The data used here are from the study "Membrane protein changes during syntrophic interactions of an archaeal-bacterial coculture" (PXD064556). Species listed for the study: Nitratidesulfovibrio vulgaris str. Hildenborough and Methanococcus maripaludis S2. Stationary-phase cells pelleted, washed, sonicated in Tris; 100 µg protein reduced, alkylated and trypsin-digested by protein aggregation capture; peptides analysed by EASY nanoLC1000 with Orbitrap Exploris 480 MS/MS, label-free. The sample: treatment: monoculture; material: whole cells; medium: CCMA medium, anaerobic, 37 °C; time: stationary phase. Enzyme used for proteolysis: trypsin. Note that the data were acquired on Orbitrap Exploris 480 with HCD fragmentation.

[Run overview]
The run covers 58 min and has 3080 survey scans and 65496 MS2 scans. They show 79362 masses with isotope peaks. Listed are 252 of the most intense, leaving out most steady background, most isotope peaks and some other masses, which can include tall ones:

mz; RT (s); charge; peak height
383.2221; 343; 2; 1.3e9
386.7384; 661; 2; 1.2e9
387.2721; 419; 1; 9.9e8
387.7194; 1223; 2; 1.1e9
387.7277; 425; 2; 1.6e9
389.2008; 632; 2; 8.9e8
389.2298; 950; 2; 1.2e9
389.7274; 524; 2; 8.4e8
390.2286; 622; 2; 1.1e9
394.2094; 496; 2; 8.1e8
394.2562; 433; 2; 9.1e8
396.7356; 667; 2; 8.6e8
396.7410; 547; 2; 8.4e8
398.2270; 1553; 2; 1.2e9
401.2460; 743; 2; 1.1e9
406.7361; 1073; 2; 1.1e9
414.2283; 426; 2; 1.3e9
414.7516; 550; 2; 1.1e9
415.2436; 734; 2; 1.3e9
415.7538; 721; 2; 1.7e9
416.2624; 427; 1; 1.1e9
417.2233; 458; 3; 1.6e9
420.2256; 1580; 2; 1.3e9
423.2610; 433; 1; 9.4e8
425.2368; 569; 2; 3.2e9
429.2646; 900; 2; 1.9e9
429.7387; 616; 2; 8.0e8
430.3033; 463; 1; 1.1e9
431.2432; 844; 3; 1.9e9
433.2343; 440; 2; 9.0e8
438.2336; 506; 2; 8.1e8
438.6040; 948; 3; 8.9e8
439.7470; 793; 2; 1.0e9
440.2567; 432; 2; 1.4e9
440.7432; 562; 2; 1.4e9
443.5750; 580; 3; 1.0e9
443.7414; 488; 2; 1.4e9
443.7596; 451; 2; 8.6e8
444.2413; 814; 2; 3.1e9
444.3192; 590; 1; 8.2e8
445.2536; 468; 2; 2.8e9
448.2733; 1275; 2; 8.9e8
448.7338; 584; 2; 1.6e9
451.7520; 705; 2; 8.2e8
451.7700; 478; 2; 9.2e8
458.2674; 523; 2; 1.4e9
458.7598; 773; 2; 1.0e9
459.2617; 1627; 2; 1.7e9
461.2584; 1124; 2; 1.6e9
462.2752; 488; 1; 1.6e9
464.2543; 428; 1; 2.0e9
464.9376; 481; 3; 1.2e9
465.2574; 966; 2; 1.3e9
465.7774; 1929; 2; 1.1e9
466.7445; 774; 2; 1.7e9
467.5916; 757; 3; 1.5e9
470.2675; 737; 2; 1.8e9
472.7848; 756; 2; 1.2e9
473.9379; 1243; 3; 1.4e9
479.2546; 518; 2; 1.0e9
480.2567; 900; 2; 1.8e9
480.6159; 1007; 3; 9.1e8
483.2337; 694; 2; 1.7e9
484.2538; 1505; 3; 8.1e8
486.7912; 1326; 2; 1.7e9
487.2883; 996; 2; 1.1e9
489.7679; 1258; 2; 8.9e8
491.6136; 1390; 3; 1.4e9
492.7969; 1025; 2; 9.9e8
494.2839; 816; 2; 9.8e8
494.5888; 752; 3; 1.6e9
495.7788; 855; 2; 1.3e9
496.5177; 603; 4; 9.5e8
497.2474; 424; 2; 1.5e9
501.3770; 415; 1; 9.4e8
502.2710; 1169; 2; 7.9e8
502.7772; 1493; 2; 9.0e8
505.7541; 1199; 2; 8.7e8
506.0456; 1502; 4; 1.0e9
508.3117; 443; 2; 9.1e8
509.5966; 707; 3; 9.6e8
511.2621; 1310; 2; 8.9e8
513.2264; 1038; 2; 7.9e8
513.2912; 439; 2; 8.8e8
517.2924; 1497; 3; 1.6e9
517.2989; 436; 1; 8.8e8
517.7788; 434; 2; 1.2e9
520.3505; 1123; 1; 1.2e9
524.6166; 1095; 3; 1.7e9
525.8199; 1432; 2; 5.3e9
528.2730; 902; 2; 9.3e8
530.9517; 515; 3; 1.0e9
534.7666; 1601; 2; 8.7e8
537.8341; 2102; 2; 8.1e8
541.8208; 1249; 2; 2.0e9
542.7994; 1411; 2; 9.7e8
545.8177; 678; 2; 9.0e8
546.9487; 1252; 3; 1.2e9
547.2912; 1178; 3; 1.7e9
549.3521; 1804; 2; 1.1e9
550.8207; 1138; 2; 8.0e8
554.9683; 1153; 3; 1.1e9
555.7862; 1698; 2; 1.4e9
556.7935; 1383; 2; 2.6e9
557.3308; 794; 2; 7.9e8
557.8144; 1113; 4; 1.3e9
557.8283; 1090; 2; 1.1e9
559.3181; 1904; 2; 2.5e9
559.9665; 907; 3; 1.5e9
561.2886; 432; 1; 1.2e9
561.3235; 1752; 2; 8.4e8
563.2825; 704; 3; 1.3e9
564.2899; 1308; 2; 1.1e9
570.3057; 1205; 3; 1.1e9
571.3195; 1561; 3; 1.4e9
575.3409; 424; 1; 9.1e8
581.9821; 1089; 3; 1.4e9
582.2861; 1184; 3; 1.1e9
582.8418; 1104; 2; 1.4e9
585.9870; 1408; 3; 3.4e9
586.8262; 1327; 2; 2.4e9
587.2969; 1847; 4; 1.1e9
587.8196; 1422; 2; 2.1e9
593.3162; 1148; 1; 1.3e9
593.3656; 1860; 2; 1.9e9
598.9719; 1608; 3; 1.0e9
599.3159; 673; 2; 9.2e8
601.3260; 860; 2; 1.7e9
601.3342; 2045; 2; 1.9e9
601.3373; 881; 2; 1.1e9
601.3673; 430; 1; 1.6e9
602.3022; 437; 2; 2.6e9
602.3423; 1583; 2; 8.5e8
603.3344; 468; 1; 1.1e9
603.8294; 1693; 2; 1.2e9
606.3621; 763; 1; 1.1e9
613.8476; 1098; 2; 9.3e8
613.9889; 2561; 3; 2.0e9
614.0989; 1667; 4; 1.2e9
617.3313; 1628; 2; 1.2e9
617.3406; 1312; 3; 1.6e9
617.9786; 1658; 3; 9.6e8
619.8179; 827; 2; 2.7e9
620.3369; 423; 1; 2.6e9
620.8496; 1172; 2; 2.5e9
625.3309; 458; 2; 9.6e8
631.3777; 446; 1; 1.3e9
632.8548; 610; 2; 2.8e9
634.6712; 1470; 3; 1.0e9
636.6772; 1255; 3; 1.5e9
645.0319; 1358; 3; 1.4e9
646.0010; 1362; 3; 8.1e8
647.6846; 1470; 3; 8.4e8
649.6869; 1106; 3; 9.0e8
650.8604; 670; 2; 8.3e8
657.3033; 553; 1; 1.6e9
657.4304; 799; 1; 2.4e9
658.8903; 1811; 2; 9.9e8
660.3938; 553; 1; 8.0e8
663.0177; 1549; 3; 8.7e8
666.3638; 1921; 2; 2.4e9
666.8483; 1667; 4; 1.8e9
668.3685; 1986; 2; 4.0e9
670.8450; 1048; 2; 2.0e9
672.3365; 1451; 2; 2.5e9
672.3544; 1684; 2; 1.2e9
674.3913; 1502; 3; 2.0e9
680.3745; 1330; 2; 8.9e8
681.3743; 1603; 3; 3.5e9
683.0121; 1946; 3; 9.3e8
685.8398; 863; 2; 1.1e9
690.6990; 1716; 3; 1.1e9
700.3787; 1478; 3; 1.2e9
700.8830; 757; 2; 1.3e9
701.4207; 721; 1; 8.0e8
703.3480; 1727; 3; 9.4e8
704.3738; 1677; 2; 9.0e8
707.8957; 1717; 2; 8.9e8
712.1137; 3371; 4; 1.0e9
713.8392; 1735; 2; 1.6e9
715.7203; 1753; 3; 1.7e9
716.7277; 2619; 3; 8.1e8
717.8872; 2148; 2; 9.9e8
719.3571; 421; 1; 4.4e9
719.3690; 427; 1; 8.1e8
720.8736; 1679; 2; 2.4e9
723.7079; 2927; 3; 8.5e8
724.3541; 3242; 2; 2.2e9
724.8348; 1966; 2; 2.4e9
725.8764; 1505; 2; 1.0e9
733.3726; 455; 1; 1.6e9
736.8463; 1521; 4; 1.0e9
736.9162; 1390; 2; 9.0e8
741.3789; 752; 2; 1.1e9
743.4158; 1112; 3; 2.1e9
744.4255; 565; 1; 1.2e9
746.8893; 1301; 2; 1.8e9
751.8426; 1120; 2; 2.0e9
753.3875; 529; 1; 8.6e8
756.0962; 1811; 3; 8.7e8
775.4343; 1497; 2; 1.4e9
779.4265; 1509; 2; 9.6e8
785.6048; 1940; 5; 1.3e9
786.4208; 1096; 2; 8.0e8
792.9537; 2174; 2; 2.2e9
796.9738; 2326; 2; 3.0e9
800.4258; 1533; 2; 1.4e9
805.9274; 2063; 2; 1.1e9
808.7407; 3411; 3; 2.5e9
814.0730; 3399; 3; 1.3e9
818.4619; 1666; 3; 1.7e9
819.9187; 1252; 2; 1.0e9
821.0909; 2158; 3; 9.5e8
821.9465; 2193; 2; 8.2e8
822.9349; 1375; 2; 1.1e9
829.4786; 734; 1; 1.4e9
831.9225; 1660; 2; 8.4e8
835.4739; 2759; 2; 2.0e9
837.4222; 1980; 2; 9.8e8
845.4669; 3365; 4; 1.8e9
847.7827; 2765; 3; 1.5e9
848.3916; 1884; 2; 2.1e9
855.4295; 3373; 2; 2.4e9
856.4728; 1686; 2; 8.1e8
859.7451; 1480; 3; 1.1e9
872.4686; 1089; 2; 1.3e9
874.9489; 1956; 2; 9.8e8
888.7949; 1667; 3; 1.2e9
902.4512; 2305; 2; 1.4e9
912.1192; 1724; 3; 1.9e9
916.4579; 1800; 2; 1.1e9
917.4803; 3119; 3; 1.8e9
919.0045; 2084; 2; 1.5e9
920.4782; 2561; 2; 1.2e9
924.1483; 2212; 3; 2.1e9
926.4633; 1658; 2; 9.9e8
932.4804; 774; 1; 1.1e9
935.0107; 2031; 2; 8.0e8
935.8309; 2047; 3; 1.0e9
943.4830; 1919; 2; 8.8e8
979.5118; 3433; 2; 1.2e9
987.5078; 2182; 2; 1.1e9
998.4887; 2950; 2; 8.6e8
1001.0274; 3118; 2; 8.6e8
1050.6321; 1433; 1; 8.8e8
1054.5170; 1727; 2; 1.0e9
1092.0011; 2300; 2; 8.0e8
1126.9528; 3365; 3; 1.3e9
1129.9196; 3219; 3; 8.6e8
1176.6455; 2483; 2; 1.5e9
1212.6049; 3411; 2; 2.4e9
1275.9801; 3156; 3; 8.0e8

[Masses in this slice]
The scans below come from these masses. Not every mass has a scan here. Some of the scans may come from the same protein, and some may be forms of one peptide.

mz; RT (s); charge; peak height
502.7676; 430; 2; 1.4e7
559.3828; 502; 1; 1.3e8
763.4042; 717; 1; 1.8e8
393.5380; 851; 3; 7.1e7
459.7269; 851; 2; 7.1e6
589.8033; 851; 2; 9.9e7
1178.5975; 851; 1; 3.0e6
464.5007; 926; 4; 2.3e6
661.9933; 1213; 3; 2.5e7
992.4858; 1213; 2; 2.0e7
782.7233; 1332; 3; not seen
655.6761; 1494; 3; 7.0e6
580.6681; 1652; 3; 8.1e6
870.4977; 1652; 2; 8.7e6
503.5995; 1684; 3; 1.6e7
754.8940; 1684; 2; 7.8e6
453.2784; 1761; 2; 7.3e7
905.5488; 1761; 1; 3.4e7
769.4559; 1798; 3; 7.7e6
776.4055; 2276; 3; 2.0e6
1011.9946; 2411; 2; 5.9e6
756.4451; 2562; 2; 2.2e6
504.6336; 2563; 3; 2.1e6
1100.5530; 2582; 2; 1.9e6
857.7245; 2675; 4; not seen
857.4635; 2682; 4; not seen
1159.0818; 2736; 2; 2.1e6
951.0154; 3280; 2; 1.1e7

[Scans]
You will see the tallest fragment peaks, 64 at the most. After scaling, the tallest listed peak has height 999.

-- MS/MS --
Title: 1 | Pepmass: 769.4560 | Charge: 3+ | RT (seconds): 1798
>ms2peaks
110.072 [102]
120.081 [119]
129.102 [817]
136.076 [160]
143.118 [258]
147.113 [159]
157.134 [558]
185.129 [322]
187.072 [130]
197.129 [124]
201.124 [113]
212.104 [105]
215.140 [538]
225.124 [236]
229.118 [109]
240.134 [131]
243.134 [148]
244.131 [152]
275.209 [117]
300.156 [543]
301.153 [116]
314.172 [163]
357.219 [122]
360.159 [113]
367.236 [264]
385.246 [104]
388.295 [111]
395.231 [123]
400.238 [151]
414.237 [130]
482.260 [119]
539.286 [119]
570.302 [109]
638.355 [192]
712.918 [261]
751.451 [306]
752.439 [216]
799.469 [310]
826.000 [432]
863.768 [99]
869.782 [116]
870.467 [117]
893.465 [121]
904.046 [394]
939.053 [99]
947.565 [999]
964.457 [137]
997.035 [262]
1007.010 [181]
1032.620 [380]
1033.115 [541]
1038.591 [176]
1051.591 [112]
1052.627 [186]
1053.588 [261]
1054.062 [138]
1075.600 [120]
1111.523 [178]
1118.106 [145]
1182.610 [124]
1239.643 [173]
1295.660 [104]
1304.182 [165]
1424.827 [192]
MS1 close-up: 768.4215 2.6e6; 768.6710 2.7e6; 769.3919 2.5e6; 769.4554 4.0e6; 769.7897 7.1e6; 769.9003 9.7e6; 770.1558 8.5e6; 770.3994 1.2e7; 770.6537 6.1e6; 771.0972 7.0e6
Interpreted peaks:
  110.072 imm(H)
  129.102 y1-H2O
  147.113 y1
  215.140 a2
  225.124 b2-H2O
  243.134 b2
  244.131 int SGV
  275.209 y2
  300.156 b3
  385.246 int LIGT
  388.295 y3
  395.231 b4-H2O
  414.237 int GKLD
  482.260 b5-H2O
  539.286 b6-H2O
  638.355 b7-H2O
  712.918 y13^2+
  826.000 y15^2+
  904.046 y17^2+
  939.053 y18-NH3^2+
  947.565 y18^2+
  1032.620 y20^2+
  1033.115 y20^2+ M+1
  1052.627 y9
  1424.827 y13
Plausible peptides:
1) ELGISGVLIGTTIHNGKLDLKK, probability 90%

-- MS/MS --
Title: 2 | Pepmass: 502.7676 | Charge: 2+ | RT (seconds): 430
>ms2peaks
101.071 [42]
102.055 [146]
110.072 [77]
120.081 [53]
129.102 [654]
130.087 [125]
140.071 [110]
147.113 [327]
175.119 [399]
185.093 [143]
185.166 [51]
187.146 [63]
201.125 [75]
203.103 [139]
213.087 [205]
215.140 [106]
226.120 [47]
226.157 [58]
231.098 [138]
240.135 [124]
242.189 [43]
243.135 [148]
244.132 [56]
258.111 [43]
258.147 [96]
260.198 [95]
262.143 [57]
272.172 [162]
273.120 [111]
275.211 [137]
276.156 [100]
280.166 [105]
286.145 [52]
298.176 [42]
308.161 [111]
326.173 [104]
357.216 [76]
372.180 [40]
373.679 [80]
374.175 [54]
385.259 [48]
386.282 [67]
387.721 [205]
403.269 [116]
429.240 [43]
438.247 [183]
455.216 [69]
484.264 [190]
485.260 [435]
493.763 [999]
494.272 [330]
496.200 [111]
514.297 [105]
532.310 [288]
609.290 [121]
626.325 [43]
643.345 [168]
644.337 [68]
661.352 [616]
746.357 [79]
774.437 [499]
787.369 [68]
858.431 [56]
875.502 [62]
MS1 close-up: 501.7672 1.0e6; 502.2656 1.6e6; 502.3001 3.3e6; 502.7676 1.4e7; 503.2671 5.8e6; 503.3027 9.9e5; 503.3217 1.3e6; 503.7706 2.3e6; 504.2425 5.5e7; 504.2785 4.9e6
Interpreted peaks:
  101.071 imm(Q)
  102.055 a1
  129.102 y1-H2O
  130.087 y1-NH3
  147.113 y1
  187.146 int TL-CO
  203.103 a2
  213.087 b2-H2O
  215.140 int TL
  231.098 b2
  243.135 int LE
  258.111 int EQ
  258.147 y4-NH3^2+
  275.211 y2
  326.173 b3-H2O
  372.180 int LEE
  385.259 y3-H2O
  387.721 y6^2+
  403.269 y3
  429.240 y7-H2O^2+
  438.247 y7^2+
  455.216 b4-H2O
  493.763 p-H2O^2+
  514.297 y4-H2O
  532.310 y4
  643.345 y5-H2O
  661.352 y5
  774.437 y6
Plausible peptides:
1) ETLEEQKK, probability 99%

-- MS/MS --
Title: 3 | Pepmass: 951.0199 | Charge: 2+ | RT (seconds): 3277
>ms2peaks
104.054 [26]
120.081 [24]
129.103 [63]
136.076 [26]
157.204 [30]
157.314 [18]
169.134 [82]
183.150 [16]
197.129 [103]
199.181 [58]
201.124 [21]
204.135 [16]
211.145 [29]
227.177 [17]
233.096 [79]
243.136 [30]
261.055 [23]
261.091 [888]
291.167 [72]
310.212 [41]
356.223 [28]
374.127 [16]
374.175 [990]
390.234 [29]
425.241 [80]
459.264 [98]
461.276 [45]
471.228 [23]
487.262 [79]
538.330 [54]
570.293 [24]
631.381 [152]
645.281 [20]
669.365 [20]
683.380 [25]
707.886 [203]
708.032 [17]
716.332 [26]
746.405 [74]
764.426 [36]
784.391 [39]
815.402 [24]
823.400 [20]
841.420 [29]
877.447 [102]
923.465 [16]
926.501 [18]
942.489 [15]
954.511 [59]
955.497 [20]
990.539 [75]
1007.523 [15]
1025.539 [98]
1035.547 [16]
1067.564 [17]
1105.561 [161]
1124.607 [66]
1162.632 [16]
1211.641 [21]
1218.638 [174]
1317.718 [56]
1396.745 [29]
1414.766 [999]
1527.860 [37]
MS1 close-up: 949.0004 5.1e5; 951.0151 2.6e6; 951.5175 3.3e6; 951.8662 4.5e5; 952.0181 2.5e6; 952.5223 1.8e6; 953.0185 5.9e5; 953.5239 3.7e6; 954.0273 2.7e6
Interpreted peaks:
  104.054 imm(M)
  129.103 y1-H2O
  169.134 int PV-CO
  183.150 int IP-CO
  197.129 int PV
  199.181 int II-CO
  204.135 y2
  211.145 int IP
  227.177 int II
  233.096 a2
  243.136 int EI
  261.091 b2
  291.167 y3
  310.212 int IPV
  374.175 b3
  390.234 y4
  425.241 int PVID
  459.264 a4
  461.276 y5
  487.262 b4
  631.381 y7
  669.365 int PVIDLM
  683.380 b6
  707.886 y14^2+
  746.405 y8
  764.426 y15^2+
  877.447 y9
  942.489 p-NH3^2+
  990.539 y10
  1105.561 y11
  1218.638 y12
  1317.718 y13
  1396.745 y14-H2O
  1414.766 y14
  1527.860 y15
Plausible peptides:
1) MEIIPVIDLMDGLAVSGK, probability 90%

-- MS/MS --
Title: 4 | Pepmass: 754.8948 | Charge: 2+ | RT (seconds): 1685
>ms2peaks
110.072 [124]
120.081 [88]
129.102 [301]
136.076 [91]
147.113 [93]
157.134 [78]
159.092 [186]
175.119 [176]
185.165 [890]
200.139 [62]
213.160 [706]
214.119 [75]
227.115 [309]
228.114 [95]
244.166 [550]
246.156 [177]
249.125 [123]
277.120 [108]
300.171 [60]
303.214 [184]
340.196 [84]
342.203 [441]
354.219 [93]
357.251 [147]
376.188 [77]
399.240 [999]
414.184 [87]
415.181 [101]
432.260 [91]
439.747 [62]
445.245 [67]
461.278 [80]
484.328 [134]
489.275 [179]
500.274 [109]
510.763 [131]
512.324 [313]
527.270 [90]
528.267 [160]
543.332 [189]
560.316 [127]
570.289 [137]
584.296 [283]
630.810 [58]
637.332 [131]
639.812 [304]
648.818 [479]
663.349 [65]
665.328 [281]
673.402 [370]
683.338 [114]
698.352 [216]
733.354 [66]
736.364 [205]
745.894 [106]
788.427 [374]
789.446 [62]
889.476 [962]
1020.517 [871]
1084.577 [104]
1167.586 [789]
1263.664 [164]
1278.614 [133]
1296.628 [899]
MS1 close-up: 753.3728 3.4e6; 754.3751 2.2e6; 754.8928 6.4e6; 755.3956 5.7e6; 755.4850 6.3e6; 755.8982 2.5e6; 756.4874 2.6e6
Interpreted peaks:
  120.081 imm(F)
  175.119 y1
  185.165 a2
  213.160 b2
  249.125 int EF-CO
  277.120 int EF
  303.214 y2
  342.203 b3
  376.188 int VEF
  432.260 y3
  445.245 y7^2+
  461.278 a4
  489.275 b4
  510.763 y8^2+
  560.316 y4
  584.296 y9^2+
  639.812 y10-H2O^2+
  648.818 y10^2+
  673.402 y5
  698.352 y11^2+
  745.894 p-H2O^2+
  788.427 y6
  889.476 y7
  1020.517 y8
  1167.586 y9
  1278.614 y10-H2O
  1296.628 y10
Plausible peptides:
1) LVEFMTDLQEKR, probability 99%

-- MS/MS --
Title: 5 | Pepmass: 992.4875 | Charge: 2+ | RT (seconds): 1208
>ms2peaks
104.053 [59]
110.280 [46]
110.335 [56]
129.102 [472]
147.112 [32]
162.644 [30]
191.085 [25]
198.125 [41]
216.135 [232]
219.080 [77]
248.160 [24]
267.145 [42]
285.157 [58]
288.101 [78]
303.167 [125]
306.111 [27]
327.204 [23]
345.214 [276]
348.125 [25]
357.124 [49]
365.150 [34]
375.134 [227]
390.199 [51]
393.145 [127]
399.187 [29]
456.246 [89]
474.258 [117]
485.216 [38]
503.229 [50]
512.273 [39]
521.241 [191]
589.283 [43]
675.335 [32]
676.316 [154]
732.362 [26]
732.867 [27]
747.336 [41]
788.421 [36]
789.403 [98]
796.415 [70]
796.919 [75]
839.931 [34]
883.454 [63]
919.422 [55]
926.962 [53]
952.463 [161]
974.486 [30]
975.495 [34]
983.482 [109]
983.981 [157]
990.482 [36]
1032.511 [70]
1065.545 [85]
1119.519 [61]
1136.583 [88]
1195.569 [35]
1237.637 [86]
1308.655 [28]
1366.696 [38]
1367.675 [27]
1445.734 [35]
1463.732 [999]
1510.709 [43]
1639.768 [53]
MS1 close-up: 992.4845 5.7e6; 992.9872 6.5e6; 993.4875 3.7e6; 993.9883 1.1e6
Interpreted peaks:
  104.053 imm(M)
  129.102 y1-H2O
  147.112 y1
  191.085 a2
  198.125 int SK-H2O
  216.135 int SK
  219.080 b2
  248.160 y2
  285.157 int SSK-H2O
  288.101 b3-H2O
  303.167 int SSK
  306.111 b3
  327.204 y3-H2O
  345.214 y3
  365.150 a4
  375.134 b4-H2O
  390.199 int SSSK
  393.145 b4
  399.187 int PETA
  456.246 y4-H2O
  474.258 y4
  503.229 b5-H2O
  512.273 int PETAI
  521.241 b5
  589.283 y5
  675.335 y12-NH3^2+
  676.316 y6
  732.362 y13^2+
  732.867 y13^2+ M+1
  747.336 b7
  789.403 y7
  796.415 y14^2+
  796.919 y14^2+ M+1
  839.931 y15^2+
  883.454 y16^2+
  919.422 b9
  926.962 y17^2+
  952.463 y8
  983.482 p-H2O^2+
  983.981 p-NH3^2+
  1032.511 b10
  1065.545 y9
  1136.583 y10
  1195.569 b11
  1237.637 y11
  1308.655 b12
  1445.734 y13-H2O
  1463.732 y13
  1510.709 b14
  1639.768 b15
Plausible peptides:
1) MSSSKPETAIYLSDEPTK, probability 99%

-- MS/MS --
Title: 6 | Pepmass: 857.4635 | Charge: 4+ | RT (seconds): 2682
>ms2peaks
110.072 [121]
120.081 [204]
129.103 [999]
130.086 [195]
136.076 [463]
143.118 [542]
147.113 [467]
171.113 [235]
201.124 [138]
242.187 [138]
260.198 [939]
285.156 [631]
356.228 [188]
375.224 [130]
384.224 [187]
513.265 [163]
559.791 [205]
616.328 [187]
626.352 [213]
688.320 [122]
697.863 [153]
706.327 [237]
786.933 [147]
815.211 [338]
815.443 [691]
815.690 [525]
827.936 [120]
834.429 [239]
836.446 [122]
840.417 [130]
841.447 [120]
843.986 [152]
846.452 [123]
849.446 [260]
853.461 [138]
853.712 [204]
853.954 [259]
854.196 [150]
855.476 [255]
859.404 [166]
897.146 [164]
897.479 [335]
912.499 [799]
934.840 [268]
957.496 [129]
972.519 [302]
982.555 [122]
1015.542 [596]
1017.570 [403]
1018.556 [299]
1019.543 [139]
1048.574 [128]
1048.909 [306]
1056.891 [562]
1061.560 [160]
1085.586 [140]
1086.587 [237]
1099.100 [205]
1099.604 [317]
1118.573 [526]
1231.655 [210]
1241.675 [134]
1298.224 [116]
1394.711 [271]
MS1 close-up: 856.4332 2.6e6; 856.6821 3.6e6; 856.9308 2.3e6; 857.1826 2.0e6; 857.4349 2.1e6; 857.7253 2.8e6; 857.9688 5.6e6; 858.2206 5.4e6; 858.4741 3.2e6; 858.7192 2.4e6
Interpreted peaks:
  129.103 y1-H2O
  130.086 y1-NH3
  136.076 imm(Y)
  143.118 a2
  147.113 y1
  171.113 b2
  242.187 y2-H2O
  260.198 y2
  285.156 b3
  356.228 a4
  375.224 y3
  384.224 b4
  513.265 b5
  559.791 y11^2+
  616.328 y12^2+
  626.352 b6
  688.320 y6-H2O
  697.863 y13^2+
  706.327 y6
  834.429 y7
  1118.573 y11
  1231.655 y12
  1394.711 y13
Plausible peptides:
1) GINVELIKNILERTDNPIYIGGGIKSEDDLK, probability 90%

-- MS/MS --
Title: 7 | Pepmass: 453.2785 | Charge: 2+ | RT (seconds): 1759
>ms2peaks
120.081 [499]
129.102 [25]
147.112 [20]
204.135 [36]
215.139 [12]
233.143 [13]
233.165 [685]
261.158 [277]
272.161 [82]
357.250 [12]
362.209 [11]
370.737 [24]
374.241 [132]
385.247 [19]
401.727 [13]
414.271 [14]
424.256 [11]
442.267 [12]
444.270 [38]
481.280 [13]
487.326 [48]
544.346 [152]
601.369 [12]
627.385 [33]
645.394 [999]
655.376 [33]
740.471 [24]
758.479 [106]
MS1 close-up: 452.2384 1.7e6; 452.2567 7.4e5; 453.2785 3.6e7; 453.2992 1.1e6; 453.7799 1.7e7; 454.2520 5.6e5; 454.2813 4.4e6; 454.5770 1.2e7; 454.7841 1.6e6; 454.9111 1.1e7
Interpreted peaks:
  120.081 imm(F)
  129.102 y1-H2O
  147.112 y1
  204.135 y2
  215.139 int IT
  233.165 a2
  261.158 b2
  272.161 int ITG
  362.209 b3
  370.737 y8-H2O^2+
  374.241 y4
  385.247 int ITGL
  444.270 p-H2O^2+
  487.326 y5
  544.346 y6
  627.385 b6-H2O
  645.394 b6
  740.471 y8-H2O
  758.479 y8
Plausible peptides:
1) FITGLLGGK, probability 99%

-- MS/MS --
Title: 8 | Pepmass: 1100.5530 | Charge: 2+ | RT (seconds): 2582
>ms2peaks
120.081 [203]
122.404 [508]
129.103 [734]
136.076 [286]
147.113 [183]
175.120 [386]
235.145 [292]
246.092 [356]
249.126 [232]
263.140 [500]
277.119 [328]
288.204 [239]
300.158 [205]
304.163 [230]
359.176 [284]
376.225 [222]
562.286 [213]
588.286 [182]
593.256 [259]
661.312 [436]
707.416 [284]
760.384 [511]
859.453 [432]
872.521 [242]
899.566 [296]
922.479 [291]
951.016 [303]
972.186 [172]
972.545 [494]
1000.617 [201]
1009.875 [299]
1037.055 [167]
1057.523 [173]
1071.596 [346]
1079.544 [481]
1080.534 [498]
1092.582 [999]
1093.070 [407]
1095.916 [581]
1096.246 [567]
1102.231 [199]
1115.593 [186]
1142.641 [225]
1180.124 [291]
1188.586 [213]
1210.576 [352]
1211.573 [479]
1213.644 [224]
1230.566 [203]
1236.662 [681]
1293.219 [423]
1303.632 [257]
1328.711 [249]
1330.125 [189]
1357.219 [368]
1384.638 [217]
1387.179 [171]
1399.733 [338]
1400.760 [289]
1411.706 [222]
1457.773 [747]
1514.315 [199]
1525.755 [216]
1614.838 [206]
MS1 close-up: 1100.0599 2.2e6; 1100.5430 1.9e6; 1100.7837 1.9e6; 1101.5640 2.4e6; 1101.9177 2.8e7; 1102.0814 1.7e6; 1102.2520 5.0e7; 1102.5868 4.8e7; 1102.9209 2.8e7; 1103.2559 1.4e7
Interpreted peaks:
  120.081 imm(F)
  129.103 y1-H2O
  136.076 imm(Y)
  147.113 y1
  235.145 a2
  263.140 b2
  376.225 b3
  562.286 b5
  1079.544 y10
  1210.576 y11
  1211.573 y11 M+1
Plausible peptides:
1) VYIADLN[+0.9840]SIMGTGDNFEIVK, probability 65%
2) VYIADLNSIMGTGDNFEIVK via the M+1 peak, probability 10%
3) VYIADLNSIMGTGDN[+0.9840]FEIVK, probability 5%
4) other, probability 20%
The 1 Da shift has two readings: isotope or deamidation.

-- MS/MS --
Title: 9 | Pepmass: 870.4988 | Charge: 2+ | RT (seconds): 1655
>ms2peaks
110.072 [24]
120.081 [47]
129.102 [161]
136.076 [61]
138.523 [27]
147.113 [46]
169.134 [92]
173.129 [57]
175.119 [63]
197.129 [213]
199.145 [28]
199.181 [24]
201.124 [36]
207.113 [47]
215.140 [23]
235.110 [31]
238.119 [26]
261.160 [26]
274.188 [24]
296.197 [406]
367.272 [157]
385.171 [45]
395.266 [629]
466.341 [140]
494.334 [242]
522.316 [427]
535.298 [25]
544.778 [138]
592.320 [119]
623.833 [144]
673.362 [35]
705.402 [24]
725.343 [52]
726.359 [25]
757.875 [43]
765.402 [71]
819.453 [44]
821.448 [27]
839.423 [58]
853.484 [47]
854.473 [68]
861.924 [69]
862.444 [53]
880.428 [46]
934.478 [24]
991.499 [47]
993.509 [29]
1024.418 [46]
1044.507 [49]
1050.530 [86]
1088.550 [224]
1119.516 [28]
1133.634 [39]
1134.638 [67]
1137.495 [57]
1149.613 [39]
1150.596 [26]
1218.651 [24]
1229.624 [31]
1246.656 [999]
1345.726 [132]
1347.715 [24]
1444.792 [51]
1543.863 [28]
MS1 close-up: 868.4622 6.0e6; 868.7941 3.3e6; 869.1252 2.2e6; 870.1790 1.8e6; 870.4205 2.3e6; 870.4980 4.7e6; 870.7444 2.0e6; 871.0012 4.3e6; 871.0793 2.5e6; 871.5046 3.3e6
Interpreted peaks:
  110.072 imm(H)
  169.134 a2
  175.119 y1
  197.129 b2
  199.145 int VV
  296.197 b3
  367.272 a4
  395.266 b4
  466.341 a5
  494.334 b5
  522.316 y4
  623.833 y11^2+
  673.362 y12^2+
  765.402 y6
  880.428 y7
  993.509 y8
  1050.530 y9
  1149.613 y10
  1229.624 y11-NH3
  1246.656 y11
  1345.726 y12
  1444.792 y13
  1543.863 y14
Plausible peptides:
1) VPVVVPVGIDQDPHIR, probability 99%

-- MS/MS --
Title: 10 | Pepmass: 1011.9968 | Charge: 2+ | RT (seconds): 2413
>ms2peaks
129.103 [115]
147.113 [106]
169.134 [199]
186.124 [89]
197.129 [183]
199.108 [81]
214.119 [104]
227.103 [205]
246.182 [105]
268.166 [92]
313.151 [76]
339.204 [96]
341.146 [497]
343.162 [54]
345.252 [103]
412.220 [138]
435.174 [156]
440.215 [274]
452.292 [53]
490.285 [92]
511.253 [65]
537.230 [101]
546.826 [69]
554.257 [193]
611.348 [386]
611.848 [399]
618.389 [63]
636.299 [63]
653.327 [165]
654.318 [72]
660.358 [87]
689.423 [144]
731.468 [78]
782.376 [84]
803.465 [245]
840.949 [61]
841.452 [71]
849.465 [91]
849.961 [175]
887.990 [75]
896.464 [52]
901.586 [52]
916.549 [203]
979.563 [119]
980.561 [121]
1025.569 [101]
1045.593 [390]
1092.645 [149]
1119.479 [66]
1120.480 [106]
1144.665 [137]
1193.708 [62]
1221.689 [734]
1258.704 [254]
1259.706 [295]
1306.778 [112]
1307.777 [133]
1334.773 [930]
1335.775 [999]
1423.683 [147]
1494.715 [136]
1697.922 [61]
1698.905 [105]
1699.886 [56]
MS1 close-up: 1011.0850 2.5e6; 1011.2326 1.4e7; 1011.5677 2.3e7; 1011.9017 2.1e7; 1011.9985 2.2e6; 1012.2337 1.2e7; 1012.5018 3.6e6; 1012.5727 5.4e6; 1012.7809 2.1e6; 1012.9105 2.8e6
Interpreted peaks: nothing assigned
Plausible peptides: not identified
A peptide near this m/z would explain some peaks: PVAALIREEIEIPENVNVEINGSTVVVK [z=3] - y1 147.113, b2 197.129, y2 246.182, b3 268.166, b4 339.204, y3 345.252, y7 689.423, y8 803.465, y9 916.549, b9 979.563, y10 1045.593, b10 1092.645, b11 1221.689, y12 1258.704, b12 1334.773

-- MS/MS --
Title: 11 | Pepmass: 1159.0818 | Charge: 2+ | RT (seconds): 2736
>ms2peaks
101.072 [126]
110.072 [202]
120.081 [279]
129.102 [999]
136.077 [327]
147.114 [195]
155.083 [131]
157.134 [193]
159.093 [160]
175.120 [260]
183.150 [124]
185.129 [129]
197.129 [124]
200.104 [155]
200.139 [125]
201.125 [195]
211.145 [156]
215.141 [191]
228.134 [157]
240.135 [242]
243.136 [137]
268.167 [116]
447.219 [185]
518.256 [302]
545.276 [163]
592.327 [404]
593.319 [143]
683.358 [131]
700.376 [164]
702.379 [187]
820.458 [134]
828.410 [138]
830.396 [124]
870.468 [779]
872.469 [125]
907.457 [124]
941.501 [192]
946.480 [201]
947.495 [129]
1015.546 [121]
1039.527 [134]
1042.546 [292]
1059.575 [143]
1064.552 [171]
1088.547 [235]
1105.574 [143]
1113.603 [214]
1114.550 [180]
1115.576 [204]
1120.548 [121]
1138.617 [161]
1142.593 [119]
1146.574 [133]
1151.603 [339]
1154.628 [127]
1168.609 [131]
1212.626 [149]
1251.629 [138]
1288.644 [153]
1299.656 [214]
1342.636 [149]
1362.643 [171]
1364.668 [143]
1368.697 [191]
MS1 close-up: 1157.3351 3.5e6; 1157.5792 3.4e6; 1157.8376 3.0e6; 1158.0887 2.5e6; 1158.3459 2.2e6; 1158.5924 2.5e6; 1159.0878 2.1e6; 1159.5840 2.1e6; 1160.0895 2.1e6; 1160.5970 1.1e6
Interpreted peaks: nothing assigned
Plausible peptides: none found

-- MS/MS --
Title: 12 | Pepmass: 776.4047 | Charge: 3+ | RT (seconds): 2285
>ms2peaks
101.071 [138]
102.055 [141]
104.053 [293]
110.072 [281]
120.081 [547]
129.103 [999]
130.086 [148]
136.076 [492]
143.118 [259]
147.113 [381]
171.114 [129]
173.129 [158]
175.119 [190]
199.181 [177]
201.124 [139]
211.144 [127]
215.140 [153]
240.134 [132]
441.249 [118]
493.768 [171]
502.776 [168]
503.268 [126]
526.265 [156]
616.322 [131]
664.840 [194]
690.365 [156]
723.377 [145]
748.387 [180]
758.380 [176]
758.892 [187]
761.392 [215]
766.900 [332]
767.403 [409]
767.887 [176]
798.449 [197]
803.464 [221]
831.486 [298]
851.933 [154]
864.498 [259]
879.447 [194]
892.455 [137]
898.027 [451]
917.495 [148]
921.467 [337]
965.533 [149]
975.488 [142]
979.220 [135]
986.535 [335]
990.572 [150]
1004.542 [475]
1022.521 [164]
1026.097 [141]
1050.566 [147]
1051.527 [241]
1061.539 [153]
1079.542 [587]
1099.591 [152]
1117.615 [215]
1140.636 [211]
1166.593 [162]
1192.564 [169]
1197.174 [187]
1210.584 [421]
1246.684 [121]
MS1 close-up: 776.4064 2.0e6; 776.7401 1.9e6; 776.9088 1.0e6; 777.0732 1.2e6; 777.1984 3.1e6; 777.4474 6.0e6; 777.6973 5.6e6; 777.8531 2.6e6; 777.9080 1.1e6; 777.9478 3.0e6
Interpreted peaks:
  102.055 imm(E)
  104.053 imm(M)
  120.081 imm(F)
  129.103 y1-H2O
  130.086 y1-NH3
  136.076 imm(Y)
  147.113 y1
  211.144 b2-NH3
  493.768 b9-H2O^2+
  502.776 b9^2+
  616.322 b11-NH3^2+
  723.377 b14-H2O^2+
  803.464 b7
  917.495 b8
  921.467 y8
  986.535 b9-H2O
  1004.542 b9
  1022.521 y9
  1061.539 y10-H2O
  1079.542 y10
  1117.615 b10
  1192.564 y11-H2O
  1210.584 y11
Plausible peptides:
1) KVYIADLNSIMGTGDNFEIVK, probability 90%

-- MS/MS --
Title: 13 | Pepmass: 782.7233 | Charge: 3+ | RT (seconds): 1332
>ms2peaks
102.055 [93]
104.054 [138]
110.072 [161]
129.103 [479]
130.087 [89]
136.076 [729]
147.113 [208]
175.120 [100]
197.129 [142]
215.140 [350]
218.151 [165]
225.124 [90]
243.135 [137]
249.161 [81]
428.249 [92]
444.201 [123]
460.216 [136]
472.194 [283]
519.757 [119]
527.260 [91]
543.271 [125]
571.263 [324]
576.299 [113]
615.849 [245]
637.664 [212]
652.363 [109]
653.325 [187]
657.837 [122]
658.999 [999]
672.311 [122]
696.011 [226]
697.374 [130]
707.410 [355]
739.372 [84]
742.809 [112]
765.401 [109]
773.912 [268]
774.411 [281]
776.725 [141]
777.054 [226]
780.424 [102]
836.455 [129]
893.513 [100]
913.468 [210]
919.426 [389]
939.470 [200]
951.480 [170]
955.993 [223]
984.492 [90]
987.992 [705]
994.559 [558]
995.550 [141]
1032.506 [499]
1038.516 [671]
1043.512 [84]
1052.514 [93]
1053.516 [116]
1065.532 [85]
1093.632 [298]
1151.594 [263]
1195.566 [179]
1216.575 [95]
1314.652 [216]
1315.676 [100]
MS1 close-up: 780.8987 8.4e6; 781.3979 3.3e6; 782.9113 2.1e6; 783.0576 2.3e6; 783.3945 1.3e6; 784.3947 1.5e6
Compared with scan 5, the neutral mass is about 362.19 Da heavier. The peaks in common include scan 5's b9, b10, b11 and y1. Moved by the same mass: that scan's y3 to 707.410 (y6 here), y4 to 836.455 (y7 here), y5 to 951.480 (y8 here), y6 to 1038.516 (y9 here), y7 to 1151.594 (y10 here).
Interpreted peaks:
  102.055 imm(E)
  104.054 imm(M)
  129.103 y1-H2O
  130.087 y1-NH3
  136.076 imm(Y)
  147.113 y1
  460.216 b9^2+
  519.757 y9^2+
  576.299 y10^2+
  657.837 y11^2+
  707.410 y6
  776.725 p-H2O^3+
  777.054 p-NH3^3+
  836.455 y7
  913.468 y16^2+
  919.426 b9
  951.480 y8
  1032.506 b10
  1038.516 y9
  1151.594 y10
  1195.566 b11
  1314.652 y11
Plausible peptides:
1) MSSSKPETAIYLSDEPTKSFK, probability 90%
Probably co-isolated: GNYHVTLQASYIAK [z=2] - y2 218.151, b4 472.194, b5 571.263, b6 672.311, y7 780.424, y8 893.513, b9 984.492, y9 994.559, y10 1093.632

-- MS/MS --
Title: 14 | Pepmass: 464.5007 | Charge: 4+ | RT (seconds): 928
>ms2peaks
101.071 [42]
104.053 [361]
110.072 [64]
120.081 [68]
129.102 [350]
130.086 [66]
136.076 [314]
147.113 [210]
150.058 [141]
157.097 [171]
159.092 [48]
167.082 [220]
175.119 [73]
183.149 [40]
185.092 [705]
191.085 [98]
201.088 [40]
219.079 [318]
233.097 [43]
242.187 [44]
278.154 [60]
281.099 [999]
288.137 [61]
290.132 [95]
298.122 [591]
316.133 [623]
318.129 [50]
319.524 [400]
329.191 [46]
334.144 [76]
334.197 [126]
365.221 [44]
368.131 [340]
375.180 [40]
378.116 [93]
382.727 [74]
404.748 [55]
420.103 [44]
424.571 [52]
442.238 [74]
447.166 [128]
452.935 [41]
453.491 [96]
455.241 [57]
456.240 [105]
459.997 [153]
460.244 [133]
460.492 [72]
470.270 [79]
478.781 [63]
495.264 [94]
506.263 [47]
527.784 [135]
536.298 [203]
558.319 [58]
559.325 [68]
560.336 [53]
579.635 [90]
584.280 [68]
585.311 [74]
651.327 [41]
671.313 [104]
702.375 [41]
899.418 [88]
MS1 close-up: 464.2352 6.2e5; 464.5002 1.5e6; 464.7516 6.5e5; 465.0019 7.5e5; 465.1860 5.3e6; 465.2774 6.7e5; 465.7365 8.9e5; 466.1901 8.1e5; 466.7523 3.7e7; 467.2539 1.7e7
Interpreted peaks: nothing assigned
Plausible peptides: no confident match

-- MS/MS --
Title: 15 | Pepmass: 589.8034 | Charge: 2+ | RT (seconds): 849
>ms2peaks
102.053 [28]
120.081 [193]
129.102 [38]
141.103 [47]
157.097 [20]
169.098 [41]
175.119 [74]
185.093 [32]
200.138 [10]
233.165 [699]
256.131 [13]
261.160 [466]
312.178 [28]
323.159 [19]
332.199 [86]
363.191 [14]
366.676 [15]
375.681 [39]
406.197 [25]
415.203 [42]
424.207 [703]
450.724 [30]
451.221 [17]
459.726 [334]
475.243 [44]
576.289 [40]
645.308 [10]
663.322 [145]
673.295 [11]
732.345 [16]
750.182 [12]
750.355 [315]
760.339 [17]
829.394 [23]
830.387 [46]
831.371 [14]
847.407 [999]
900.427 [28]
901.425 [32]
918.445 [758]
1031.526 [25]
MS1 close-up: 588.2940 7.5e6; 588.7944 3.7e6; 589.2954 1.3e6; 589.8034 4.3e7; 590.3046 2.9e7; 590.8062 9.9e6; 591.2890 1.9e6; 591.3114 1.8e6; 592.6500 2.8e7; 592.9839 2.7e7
Interpreted peaks:
  120.081 imm(F)
  141.103 int AP-CO
  157.097 int PS-CO
  169.098 int AP
  175.119 y1
  185.093 int PS
  233.165 a2
  256.131 int APS
  261.160 b2
  312.178 y2
  323.159 y5-H2O^2+
  332.199 b3
  366.676 y6-H2O^2+
  375.681 y6^2+
  415.203 y7-H2O^2+
  424.207 y7^2+
  450.724 y8-H2O^2+
  459.726 y8^2+
  475.243 y3
  576.289 y4
  645.308 y5-H2O
  663.322 y5
  673.295 int PSSTYH
  732.345 y6-H2O
  750.355 y6
  829.394 y7-H2O
  830.387 y7-NH3
  847.407 y7
  900.427 y8-H2O
  901.425 y8-NH3
  918.445 y8
  1031.526 y9
Plausible peptides:
1) FIAPSSTYHR, probability 99%

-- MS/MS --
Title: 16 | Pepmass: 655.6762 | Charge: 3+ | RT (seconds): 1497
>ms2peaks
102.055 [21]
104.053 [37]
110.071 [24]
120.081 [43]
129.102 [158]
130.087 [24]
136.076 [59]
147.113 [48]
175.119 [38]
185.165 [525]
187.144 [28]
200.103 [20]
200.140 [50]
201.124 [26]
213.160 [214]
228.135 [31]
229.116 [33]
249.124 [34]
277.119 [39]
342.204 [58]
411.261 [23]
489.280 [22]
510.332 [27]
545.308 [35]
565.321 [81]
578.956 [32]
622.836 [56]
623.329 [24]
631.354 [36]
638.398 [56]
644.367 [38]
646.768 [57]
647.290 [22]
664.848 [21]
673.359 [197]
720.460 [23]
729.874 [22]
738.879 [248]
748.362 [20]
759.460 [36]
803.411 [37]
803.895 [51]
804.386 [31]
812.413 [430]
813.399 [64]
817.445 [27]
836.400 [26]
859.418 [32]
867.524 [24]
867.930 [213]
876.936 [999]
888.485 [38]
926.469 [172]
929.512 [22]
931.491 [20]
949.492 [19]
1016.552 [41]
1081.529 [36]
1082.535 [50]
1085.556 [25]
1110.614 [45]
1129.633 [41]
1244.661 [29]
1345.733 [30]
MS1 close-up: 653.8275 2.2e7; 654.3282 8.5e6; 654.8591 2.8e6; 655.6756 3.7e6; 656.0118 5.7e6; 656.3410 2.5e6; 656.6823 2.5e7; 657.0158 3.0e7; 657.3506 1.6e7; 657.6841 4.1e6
Against scan 4, this peptide measures about 456.23 Da heavier. The peaks in common include scan 4's b2 and b3. Shifted by that mass: that scan's y1 to 631.354 (y5 here), y3 to 888.485 (y7 here), y4 to 1016.552 (y8 here), y5 to 1129.633 (y9 here), y6 to 1244.661 (y10 here).
Interpreted peaks:
  102.055 imm(E)
  104.053 imm(M)
  120.081 imm(F)
  129.102 y1-H2O
  130.087 y1-NH3
  147.113 y1
  185.165 a2
  200.103 int QA
  200.140 y2-H2O
  201.124 y2-NH3
  213.160 b2
  249.124 int EF-CO
  277.119 int EF
  342.204 b3
  565.321 y9^2+
  622.836 y10^2+
  631.354 y5
  664.848 y11-NH3^2+
  673.359 y11^2+
  729.874 y12-H2O^2+
  738.879 y12^2+
  803.411 y13-H2O^2+
  803.895 y13-NH3^2+
  812.413 y13^2+
  867.930 y14-H2O^2+
  876.936 y14^2+
  888.485 y7
  926.469 y15^2+
  1016.552 y8
  1129.633 y9
  1244.661 y10
Plausible peptides:
1) LVEFMTDLQEKREQAK, probability 99%

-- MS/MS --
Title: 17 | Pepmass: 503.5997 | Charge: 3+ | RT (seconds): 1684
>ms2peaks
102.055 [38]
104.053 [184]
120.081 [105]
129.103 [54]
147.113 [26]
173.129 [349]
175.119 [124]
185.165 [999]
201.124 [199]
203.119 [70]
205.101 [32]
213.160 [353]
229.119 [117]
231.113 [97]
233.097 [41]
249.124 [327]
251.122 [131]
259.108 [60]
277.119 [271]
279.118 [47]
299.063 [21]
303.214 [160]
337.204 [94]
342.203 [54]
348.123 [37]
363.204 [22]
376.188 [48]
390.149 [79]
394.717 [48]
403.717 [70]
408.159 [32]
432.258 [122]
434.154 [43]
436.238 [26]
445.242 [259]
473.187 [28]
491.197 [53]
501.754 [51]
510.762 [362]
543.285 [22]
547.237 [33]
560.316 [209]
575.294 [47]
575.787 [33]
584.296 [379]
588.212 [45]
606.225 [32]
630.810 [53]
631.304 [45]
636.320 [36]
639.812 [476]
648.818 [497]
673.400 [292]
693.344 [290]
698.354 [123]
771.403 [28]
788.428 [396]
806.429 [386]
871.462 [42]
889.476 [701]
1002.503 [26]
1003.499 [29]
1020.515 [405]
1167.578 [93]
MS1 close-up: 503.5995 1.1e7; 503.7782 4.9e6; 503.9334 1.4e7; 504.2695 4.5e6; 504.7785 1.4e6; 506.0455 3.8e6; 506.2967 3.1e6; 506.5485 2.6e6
Same neutral mass as scan 4, at another charge and at about the same time. The peaks in common include that scan's y7, y7^2+, y8, y8^2+, y9, y9^2+, y10^2+ and y11^2+.
Interpreted peaks:
  102.055 imm(E)
  104.053 imm(M)
  120.081 imm(F)
  175.119 y1
  185.165 a2
  201.124 int VE-CO
  205.101 int MT-CO
  213.160 b2
  229.119 int VE
  233.097 int MT
  249.124 int EF-CO
  251.122 int FM-CO
  259.108 int EF-H2O
  277.119 int EF
  279.118 int FM
  303.214 y2
  337.204 y5^2+
  342.203 b3
  348.123 int MTD
  376.188 int VEF
  390.149 int EFM-H2O
  394.717 y6^2+
  408.159 int EFM
  432.258 y3
  436.238 y7-H2O^2+
  445.242 y7^2+
  501.754 y8-H2O^2+
  510.762 y8^2+
  543.285 y4-NH3
  560.316 y4
  575.294 y9-H2O^2+
  575.787 y9-NH3^2+
  584.296 y9^2+
  639.812 y10-H2O^2+
  648.818 y10^2+
  673.400 y5
  698.354 y11^2+
  771.403 y6-NH3
  788.428 y6
  871.462 y7-H2O
  889.476 y7
  1002.503 y8-H2O
  1003.499 y8-NH3
  1020.515 y8
  1167.578 y9
Plausible peptides:
1) LVEFMTDLQEKR, probability 99%

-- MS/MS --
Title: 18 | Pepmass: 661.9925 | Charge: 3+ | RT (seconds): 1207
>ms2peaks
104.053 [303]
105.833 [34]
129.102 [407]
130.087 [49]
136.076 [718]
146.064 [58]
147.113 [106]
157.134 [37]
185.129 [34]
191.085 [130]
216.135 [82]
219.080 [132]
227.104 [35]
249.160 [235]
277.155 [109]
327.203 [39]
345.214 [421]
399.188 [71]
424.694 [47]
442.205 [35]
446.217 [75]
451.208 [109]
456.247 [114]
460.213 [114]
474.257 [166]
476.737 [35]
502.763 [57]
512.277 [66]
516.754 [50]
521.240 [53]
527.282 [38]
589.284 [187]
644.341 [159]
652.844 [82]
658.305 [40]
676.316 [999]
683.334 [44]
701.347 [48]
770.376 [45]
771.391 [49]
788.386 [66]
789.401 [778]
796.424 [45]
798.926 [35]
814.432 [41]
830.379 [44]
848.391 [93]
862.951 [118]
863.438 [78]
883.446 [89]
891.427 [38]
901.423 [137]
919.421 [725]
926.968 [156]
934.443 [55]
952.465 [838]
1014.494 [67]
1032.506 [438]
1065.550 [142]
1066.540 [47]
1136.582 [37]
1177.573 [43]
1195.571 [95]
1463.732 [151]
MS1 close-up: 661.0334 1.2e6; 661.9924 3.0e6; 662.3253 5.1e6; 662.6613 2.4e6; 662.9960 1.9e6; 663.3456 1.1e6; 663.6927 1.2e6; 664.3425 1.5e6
The same neutral mass as scan 5, in a different charge state and at about the same time. Recurring here: scan 5's y6, y7, y8, y9, y10, y13, y16^2+ and y17^2+.
Interpreted peaks:
  104.053 imm(M)
  129.102 y1-H2O
  130.087 y1-NH3
  136.076 imm(Y)
  147.113 y1
  157.134 int AI-CO
  185.129 int AI
  191.085 a2
  216.135 int SK
  219.080 b2
  227.104 int PE
  249.160 int IY-CO
  277.155 int IY
  327.203 y3-H2O
  345.214 y3
  399.188 int PETA
  424.694 b8^2+
  451.208 b9-H2O^2+
  456.247 y4-H2O
  460.213 b9^2+
  474.257 y4
  476.737 y8^2+
  512.277 int PETAI
  516.754 b10^2+
  521.240 b5
  589.284 y5
  658.305 y6-H2O
  676.316 y6
  771.391 y7-H2O
  789.401 y7
  830.379 b8-H2O
  848.391 b8
  883.446 y16^2+
  891.427 a9
  919.421 b9
  926.968 y17^2+
  952.465 y8
  1014.494 b10-H2O
  1032.506 b10
  1065.550 y9
  1136.582 y10
  1195.571 b11
  1463.732 y13
Plausible peptides:
1) MSSSKPETAIYLSDEPTK, probability 99%

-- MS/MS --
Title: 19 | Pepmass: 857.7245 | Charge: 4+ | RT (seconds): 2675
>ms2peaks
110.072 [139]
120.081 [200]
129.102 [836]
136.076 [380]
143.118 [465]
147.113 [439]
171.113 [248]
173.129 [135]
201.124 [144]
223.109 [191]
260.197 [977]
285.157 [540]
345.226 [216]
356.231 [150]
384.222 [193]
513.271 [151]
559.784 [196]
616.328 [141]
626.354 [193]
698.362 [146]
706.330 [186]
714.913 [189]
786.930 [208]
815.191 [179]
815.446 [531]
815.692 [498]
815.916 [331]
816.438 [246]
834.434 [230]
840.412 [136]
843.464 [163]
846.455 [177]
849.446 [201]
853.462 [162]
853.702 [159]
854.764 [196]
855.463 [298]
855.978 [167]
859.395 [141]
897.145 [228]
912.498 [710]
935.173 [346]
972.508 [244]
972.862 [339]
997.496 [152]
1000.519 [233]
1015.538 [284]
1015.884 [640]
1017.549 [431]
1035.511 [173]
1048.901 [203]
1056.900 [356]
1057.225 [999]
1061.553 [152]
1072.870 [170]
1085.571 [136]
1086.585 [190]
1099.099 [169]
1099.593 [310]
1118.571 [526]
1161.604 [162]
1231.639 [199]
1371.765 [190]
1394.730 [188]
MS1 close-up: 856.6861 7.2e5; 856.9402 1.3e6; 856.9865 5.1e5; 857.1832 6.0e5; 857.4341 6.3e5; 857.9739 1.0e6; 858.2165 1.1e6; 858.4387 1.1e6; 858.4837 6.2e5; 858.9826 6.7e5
Interpreted peaks:
  129.102 y1-H2O
  136.076 imm(Y)
  143.118 a2
  147.113 y1
  171.113 b2
  260.197 y2
  285.157 b3
  356.231 a4
  384.222 b4
  513.271 b5
  559.784 y11^2+
  616.328 y12^2+
  626.354 b6
  706.330 y6
  815.191 y29^4+
  815.446 y29^4+ M+1
  815.692 y29^4+ M+2
  834.434 y7
  843.464 y30^4+
  846.455 b15-H2O^2+
  853.462 p-NH3^4+
  855.463 b15^2+
  897.145 y24^3+
  912.498 b16^2+
  1015.538 y27^3+
  1017.549 b18^2+
  1056.900 b29^3+
  1057.225 b29^3+ M+1
  1061.553 y10
  1086.585 y29^3+
  1099.099 b19^2+
  1099.593 b19^2+ M+1
  1118.571 y11
  1231.639 y12
  1394.730 y13
Plausible peptides:
1) GINVELIKDILERTDNPIYIGGGIKSEDDLK, probability 90%

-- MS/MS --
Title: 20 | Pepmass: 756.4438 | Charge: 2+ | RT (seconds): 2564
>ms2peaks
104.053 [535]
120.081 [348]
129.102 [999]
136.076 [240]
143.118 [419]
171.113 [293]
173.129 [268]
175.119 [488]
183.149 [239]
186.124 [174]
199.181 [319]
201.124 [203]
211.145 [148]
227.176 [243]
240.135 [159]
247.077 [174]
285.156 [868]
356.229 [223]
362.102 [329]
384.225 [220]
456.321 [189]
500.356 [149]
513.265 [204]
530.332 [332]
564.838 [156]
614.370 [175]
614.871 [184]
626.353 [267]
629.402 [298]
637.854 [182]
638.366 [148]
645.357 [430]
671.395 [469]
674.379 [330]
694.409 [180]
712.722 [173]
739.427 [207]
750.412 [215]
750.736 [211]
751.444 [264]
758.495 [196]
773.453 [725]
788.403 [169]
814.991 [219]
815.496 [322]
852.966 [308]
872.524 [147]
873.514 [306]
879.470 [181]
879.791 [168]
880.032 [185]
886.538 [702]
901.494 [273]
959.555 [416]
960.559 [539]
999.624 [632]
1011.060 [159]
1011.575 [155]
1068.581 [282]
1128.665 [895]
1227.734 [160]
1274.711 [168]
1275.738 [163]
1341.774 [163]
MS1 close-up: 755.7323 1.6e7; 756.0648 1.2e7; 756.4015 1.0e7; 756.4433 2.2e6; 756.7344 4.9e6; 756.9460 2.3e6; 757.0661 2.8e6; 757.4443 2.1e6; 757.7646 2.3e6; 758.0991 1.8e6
Relative to scan 19, this peptide measures about 1916.00 Da lighter. Recurring here: scan 19's b2, b3, b4, b5 and b6.
Interpreted peaks:
  143.118 a2
  171.113 b2
  175.119 y1
  199.181 int LI-CO
  227.176 int LI
  285.156 b3
  356.229 a4
  384.225 b4
  513.265 b5
  530.332 y4
  564.838 y9^2+
  614.370 y10^2+
  614.871 y10^2+ M+1
  626.353 b6
  645.357 y5
  671.395 y11^2+
  773.453 y6
  886.538 y7
  999.624 y8
  1128.665 y9
  1227.734 y10
  1341.774 y11
Plausible peptides:
1) GINVELIKDILER, probability 99%
Probably co-isolated: MDDFEKIINSLSDKEVILR [z=3] - b2 247.077, b3 362.102, y4 500.356, y5 629.402, y7 872.524, y8 959.555

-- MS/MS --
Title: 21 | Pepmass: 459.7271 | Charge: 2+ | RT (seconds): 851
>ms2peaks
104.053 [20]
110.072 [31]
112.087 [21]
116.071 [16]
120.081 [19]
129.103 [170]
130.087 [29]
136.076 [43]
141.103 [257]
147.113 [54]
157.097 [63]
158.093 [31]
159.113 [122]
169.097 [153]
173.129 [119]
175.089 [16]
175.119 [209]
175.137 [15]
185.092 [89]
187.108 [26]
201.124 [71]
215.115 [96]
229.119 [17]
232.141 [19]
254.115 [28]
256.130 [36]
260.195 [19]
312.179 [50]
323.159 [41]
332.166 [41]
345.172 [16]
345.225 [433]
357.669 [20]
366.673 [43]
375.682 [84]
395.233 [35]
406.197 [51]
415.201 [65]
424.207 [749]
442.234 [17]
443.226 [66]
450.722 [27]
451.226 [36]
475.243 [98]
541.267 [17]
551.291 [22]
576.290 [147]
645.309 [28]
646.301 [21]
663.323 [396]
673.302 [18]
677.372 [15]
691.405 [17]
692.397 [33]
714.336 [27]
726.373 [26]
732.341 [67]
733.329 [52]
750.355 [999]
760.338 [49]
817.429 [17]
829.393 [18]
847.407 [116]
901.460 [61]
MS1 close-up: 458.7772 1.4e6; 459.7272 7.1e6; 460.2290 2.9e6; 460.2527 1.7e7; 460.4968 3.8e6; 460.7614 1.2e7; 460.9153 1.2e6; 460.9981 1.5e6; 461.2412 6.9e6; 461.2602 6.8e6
Relative to scan 15, this peptide measures about 260.15 Da lighter. The two peak together, so the shorter may have broken off the longer in the ion source. The peaks in common include that scan's y2, y3, y4, y5, y6, y6^2+, y7 and y7^2+.
Interpreted peaks:
  110.072 imm(H)
  112.087 imm(R-NH3)
  136.076 imm(Y)
  141.103 a2
  157.097 int PS-CO
  158.093 y1-NH3
  169.097 b2
  175.119 y1
  185.092 int PS
  256.130 b3
  312.179 y2
  323.159 y5-H2O^2+
  332.166 y5^2+
  366.673 y6-H2O^2+
  375.682 y6^2+
  415.201 y7-H2O^2+
  424.207 y7^2+
  450.722 p-H2O^2+
  475.243 y3
  576.290 y4
  645.309 y5-H2O
  646.301 y5-NH3
  663.323 y5
  732.341 y6-H2O
  733.329 y6-NH3
  750.355 y6
  829.393 y7-H2O
  847.407 y7
Plausible peptides:
1) APSSTYHR, probability 99%

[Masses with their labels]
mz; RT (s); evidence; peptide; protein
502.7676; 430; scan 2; ETLEEQKK; trpS
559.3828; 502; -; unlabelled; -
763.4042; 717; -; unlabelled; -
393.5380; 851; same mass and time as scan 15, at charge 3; FIAPSSTYHR; trpS
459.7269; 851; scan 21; APSSTYHR; trpS
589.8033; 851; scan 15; FIAPSSTYHR; trpS
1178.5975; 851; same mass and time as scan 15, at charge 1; FIAPSSTYHR; trpS
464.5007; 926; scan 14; unlabelled; -
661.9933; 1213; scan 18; MSSSKPETAIYLSDEPTK; trpS
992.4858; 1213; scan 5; MSSSKPETAIYLSDEPTK; trpS
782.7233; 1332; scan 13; MSSSKPETAIYLSDEPTKSFK; trpS
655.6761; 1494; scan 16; LVEFMTDLQEKREQAK; trpS
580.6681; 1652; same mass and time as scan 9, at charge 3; VPVVVPVGIDQDPHIR; trpS
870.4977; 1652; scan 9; VPVVVPVGIDQDPHIR; trpS
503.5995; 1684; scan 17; LVEFMTDLQEKR; trpS
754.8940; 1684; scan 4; LVEFMTDLQEKR; trpS
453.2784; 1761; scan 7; FITGLLGGK; trpS
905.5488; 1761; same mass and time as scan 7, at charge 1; FITGLLGGK; trpS
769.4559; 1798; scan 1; ELGISGVLIGTTIHNGKLDLKK; Similar to phosphoribosylformimino-5-aminoimidazole carboxamide ribotide isomerase (Q6LWL9)
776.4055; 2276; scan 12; KVYIADLNSIMGTGDNFEIVK; Similar to phosphoribosylformimino-5-aminoimidazole carboxamide ribotide isomerase (Q6LWL9)
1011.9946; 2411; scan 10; unlabelled; -
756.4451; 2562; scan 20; GINVELIKDILER; Similar to phosphoribosylformimino-5-aminoimidazole carboxamide ribotide isomerase (Q6LWL9)
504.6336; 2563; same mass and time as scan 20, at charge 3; GINVELIKDILER; Similar to phosphoribosylformimino-5-aminoimidazole carboxamide ribotide isomerase (Q6LWL9)
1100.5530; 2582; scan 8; VYIADLN[+0.9840]SIMGTGDNFEIVK (uncertain); Similar to phosphoribosylformimino-5-aminoimidazole carboxamide ribotide isomerase (Q6LWL9)
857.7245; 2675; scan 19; GINVELIKDILERTDNPIYIGGGIKSEDDLK; Similar to phosphoribosylformimino-5-aminoimidazole carboxamide ribotide isomerase (Q6LWL9)
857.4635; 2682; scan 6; GINVELIKNILERTDNPIYIGGGIKSEDDLK; a variant or close relative of Similar to phosphoribosylformimino-5-aminoimidazole carboxamide ribotide isomerase (Q6LWL9)
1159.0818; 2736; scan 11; unlabelled; -
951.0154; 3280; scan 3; MEIIPVIDLMDGLAVSGK; Similar to phosphoribosylformimino-5-aminoimidazole carboxamide ribotide isomerase (Q6LWL9)

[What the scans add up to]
- Scans 1, 3, 6, 8, 12, 19 and 20: 7 peptides of Similar to phosphoribosylformimino-5-aminoimidazole carboxamide ribotide isomerase (MMP1690, Q6LWL9) or of its close relatives.
- Scans 2, 4, 5, 7, 9, 13, 15, 16, 17, 18 and 21: 9 peptides of Tryptophan--tRNA ligase (trpS, Q6LWW2). These scans cover residues 199-214, 228-267, 279-286 and 336-351 of its 358 residues.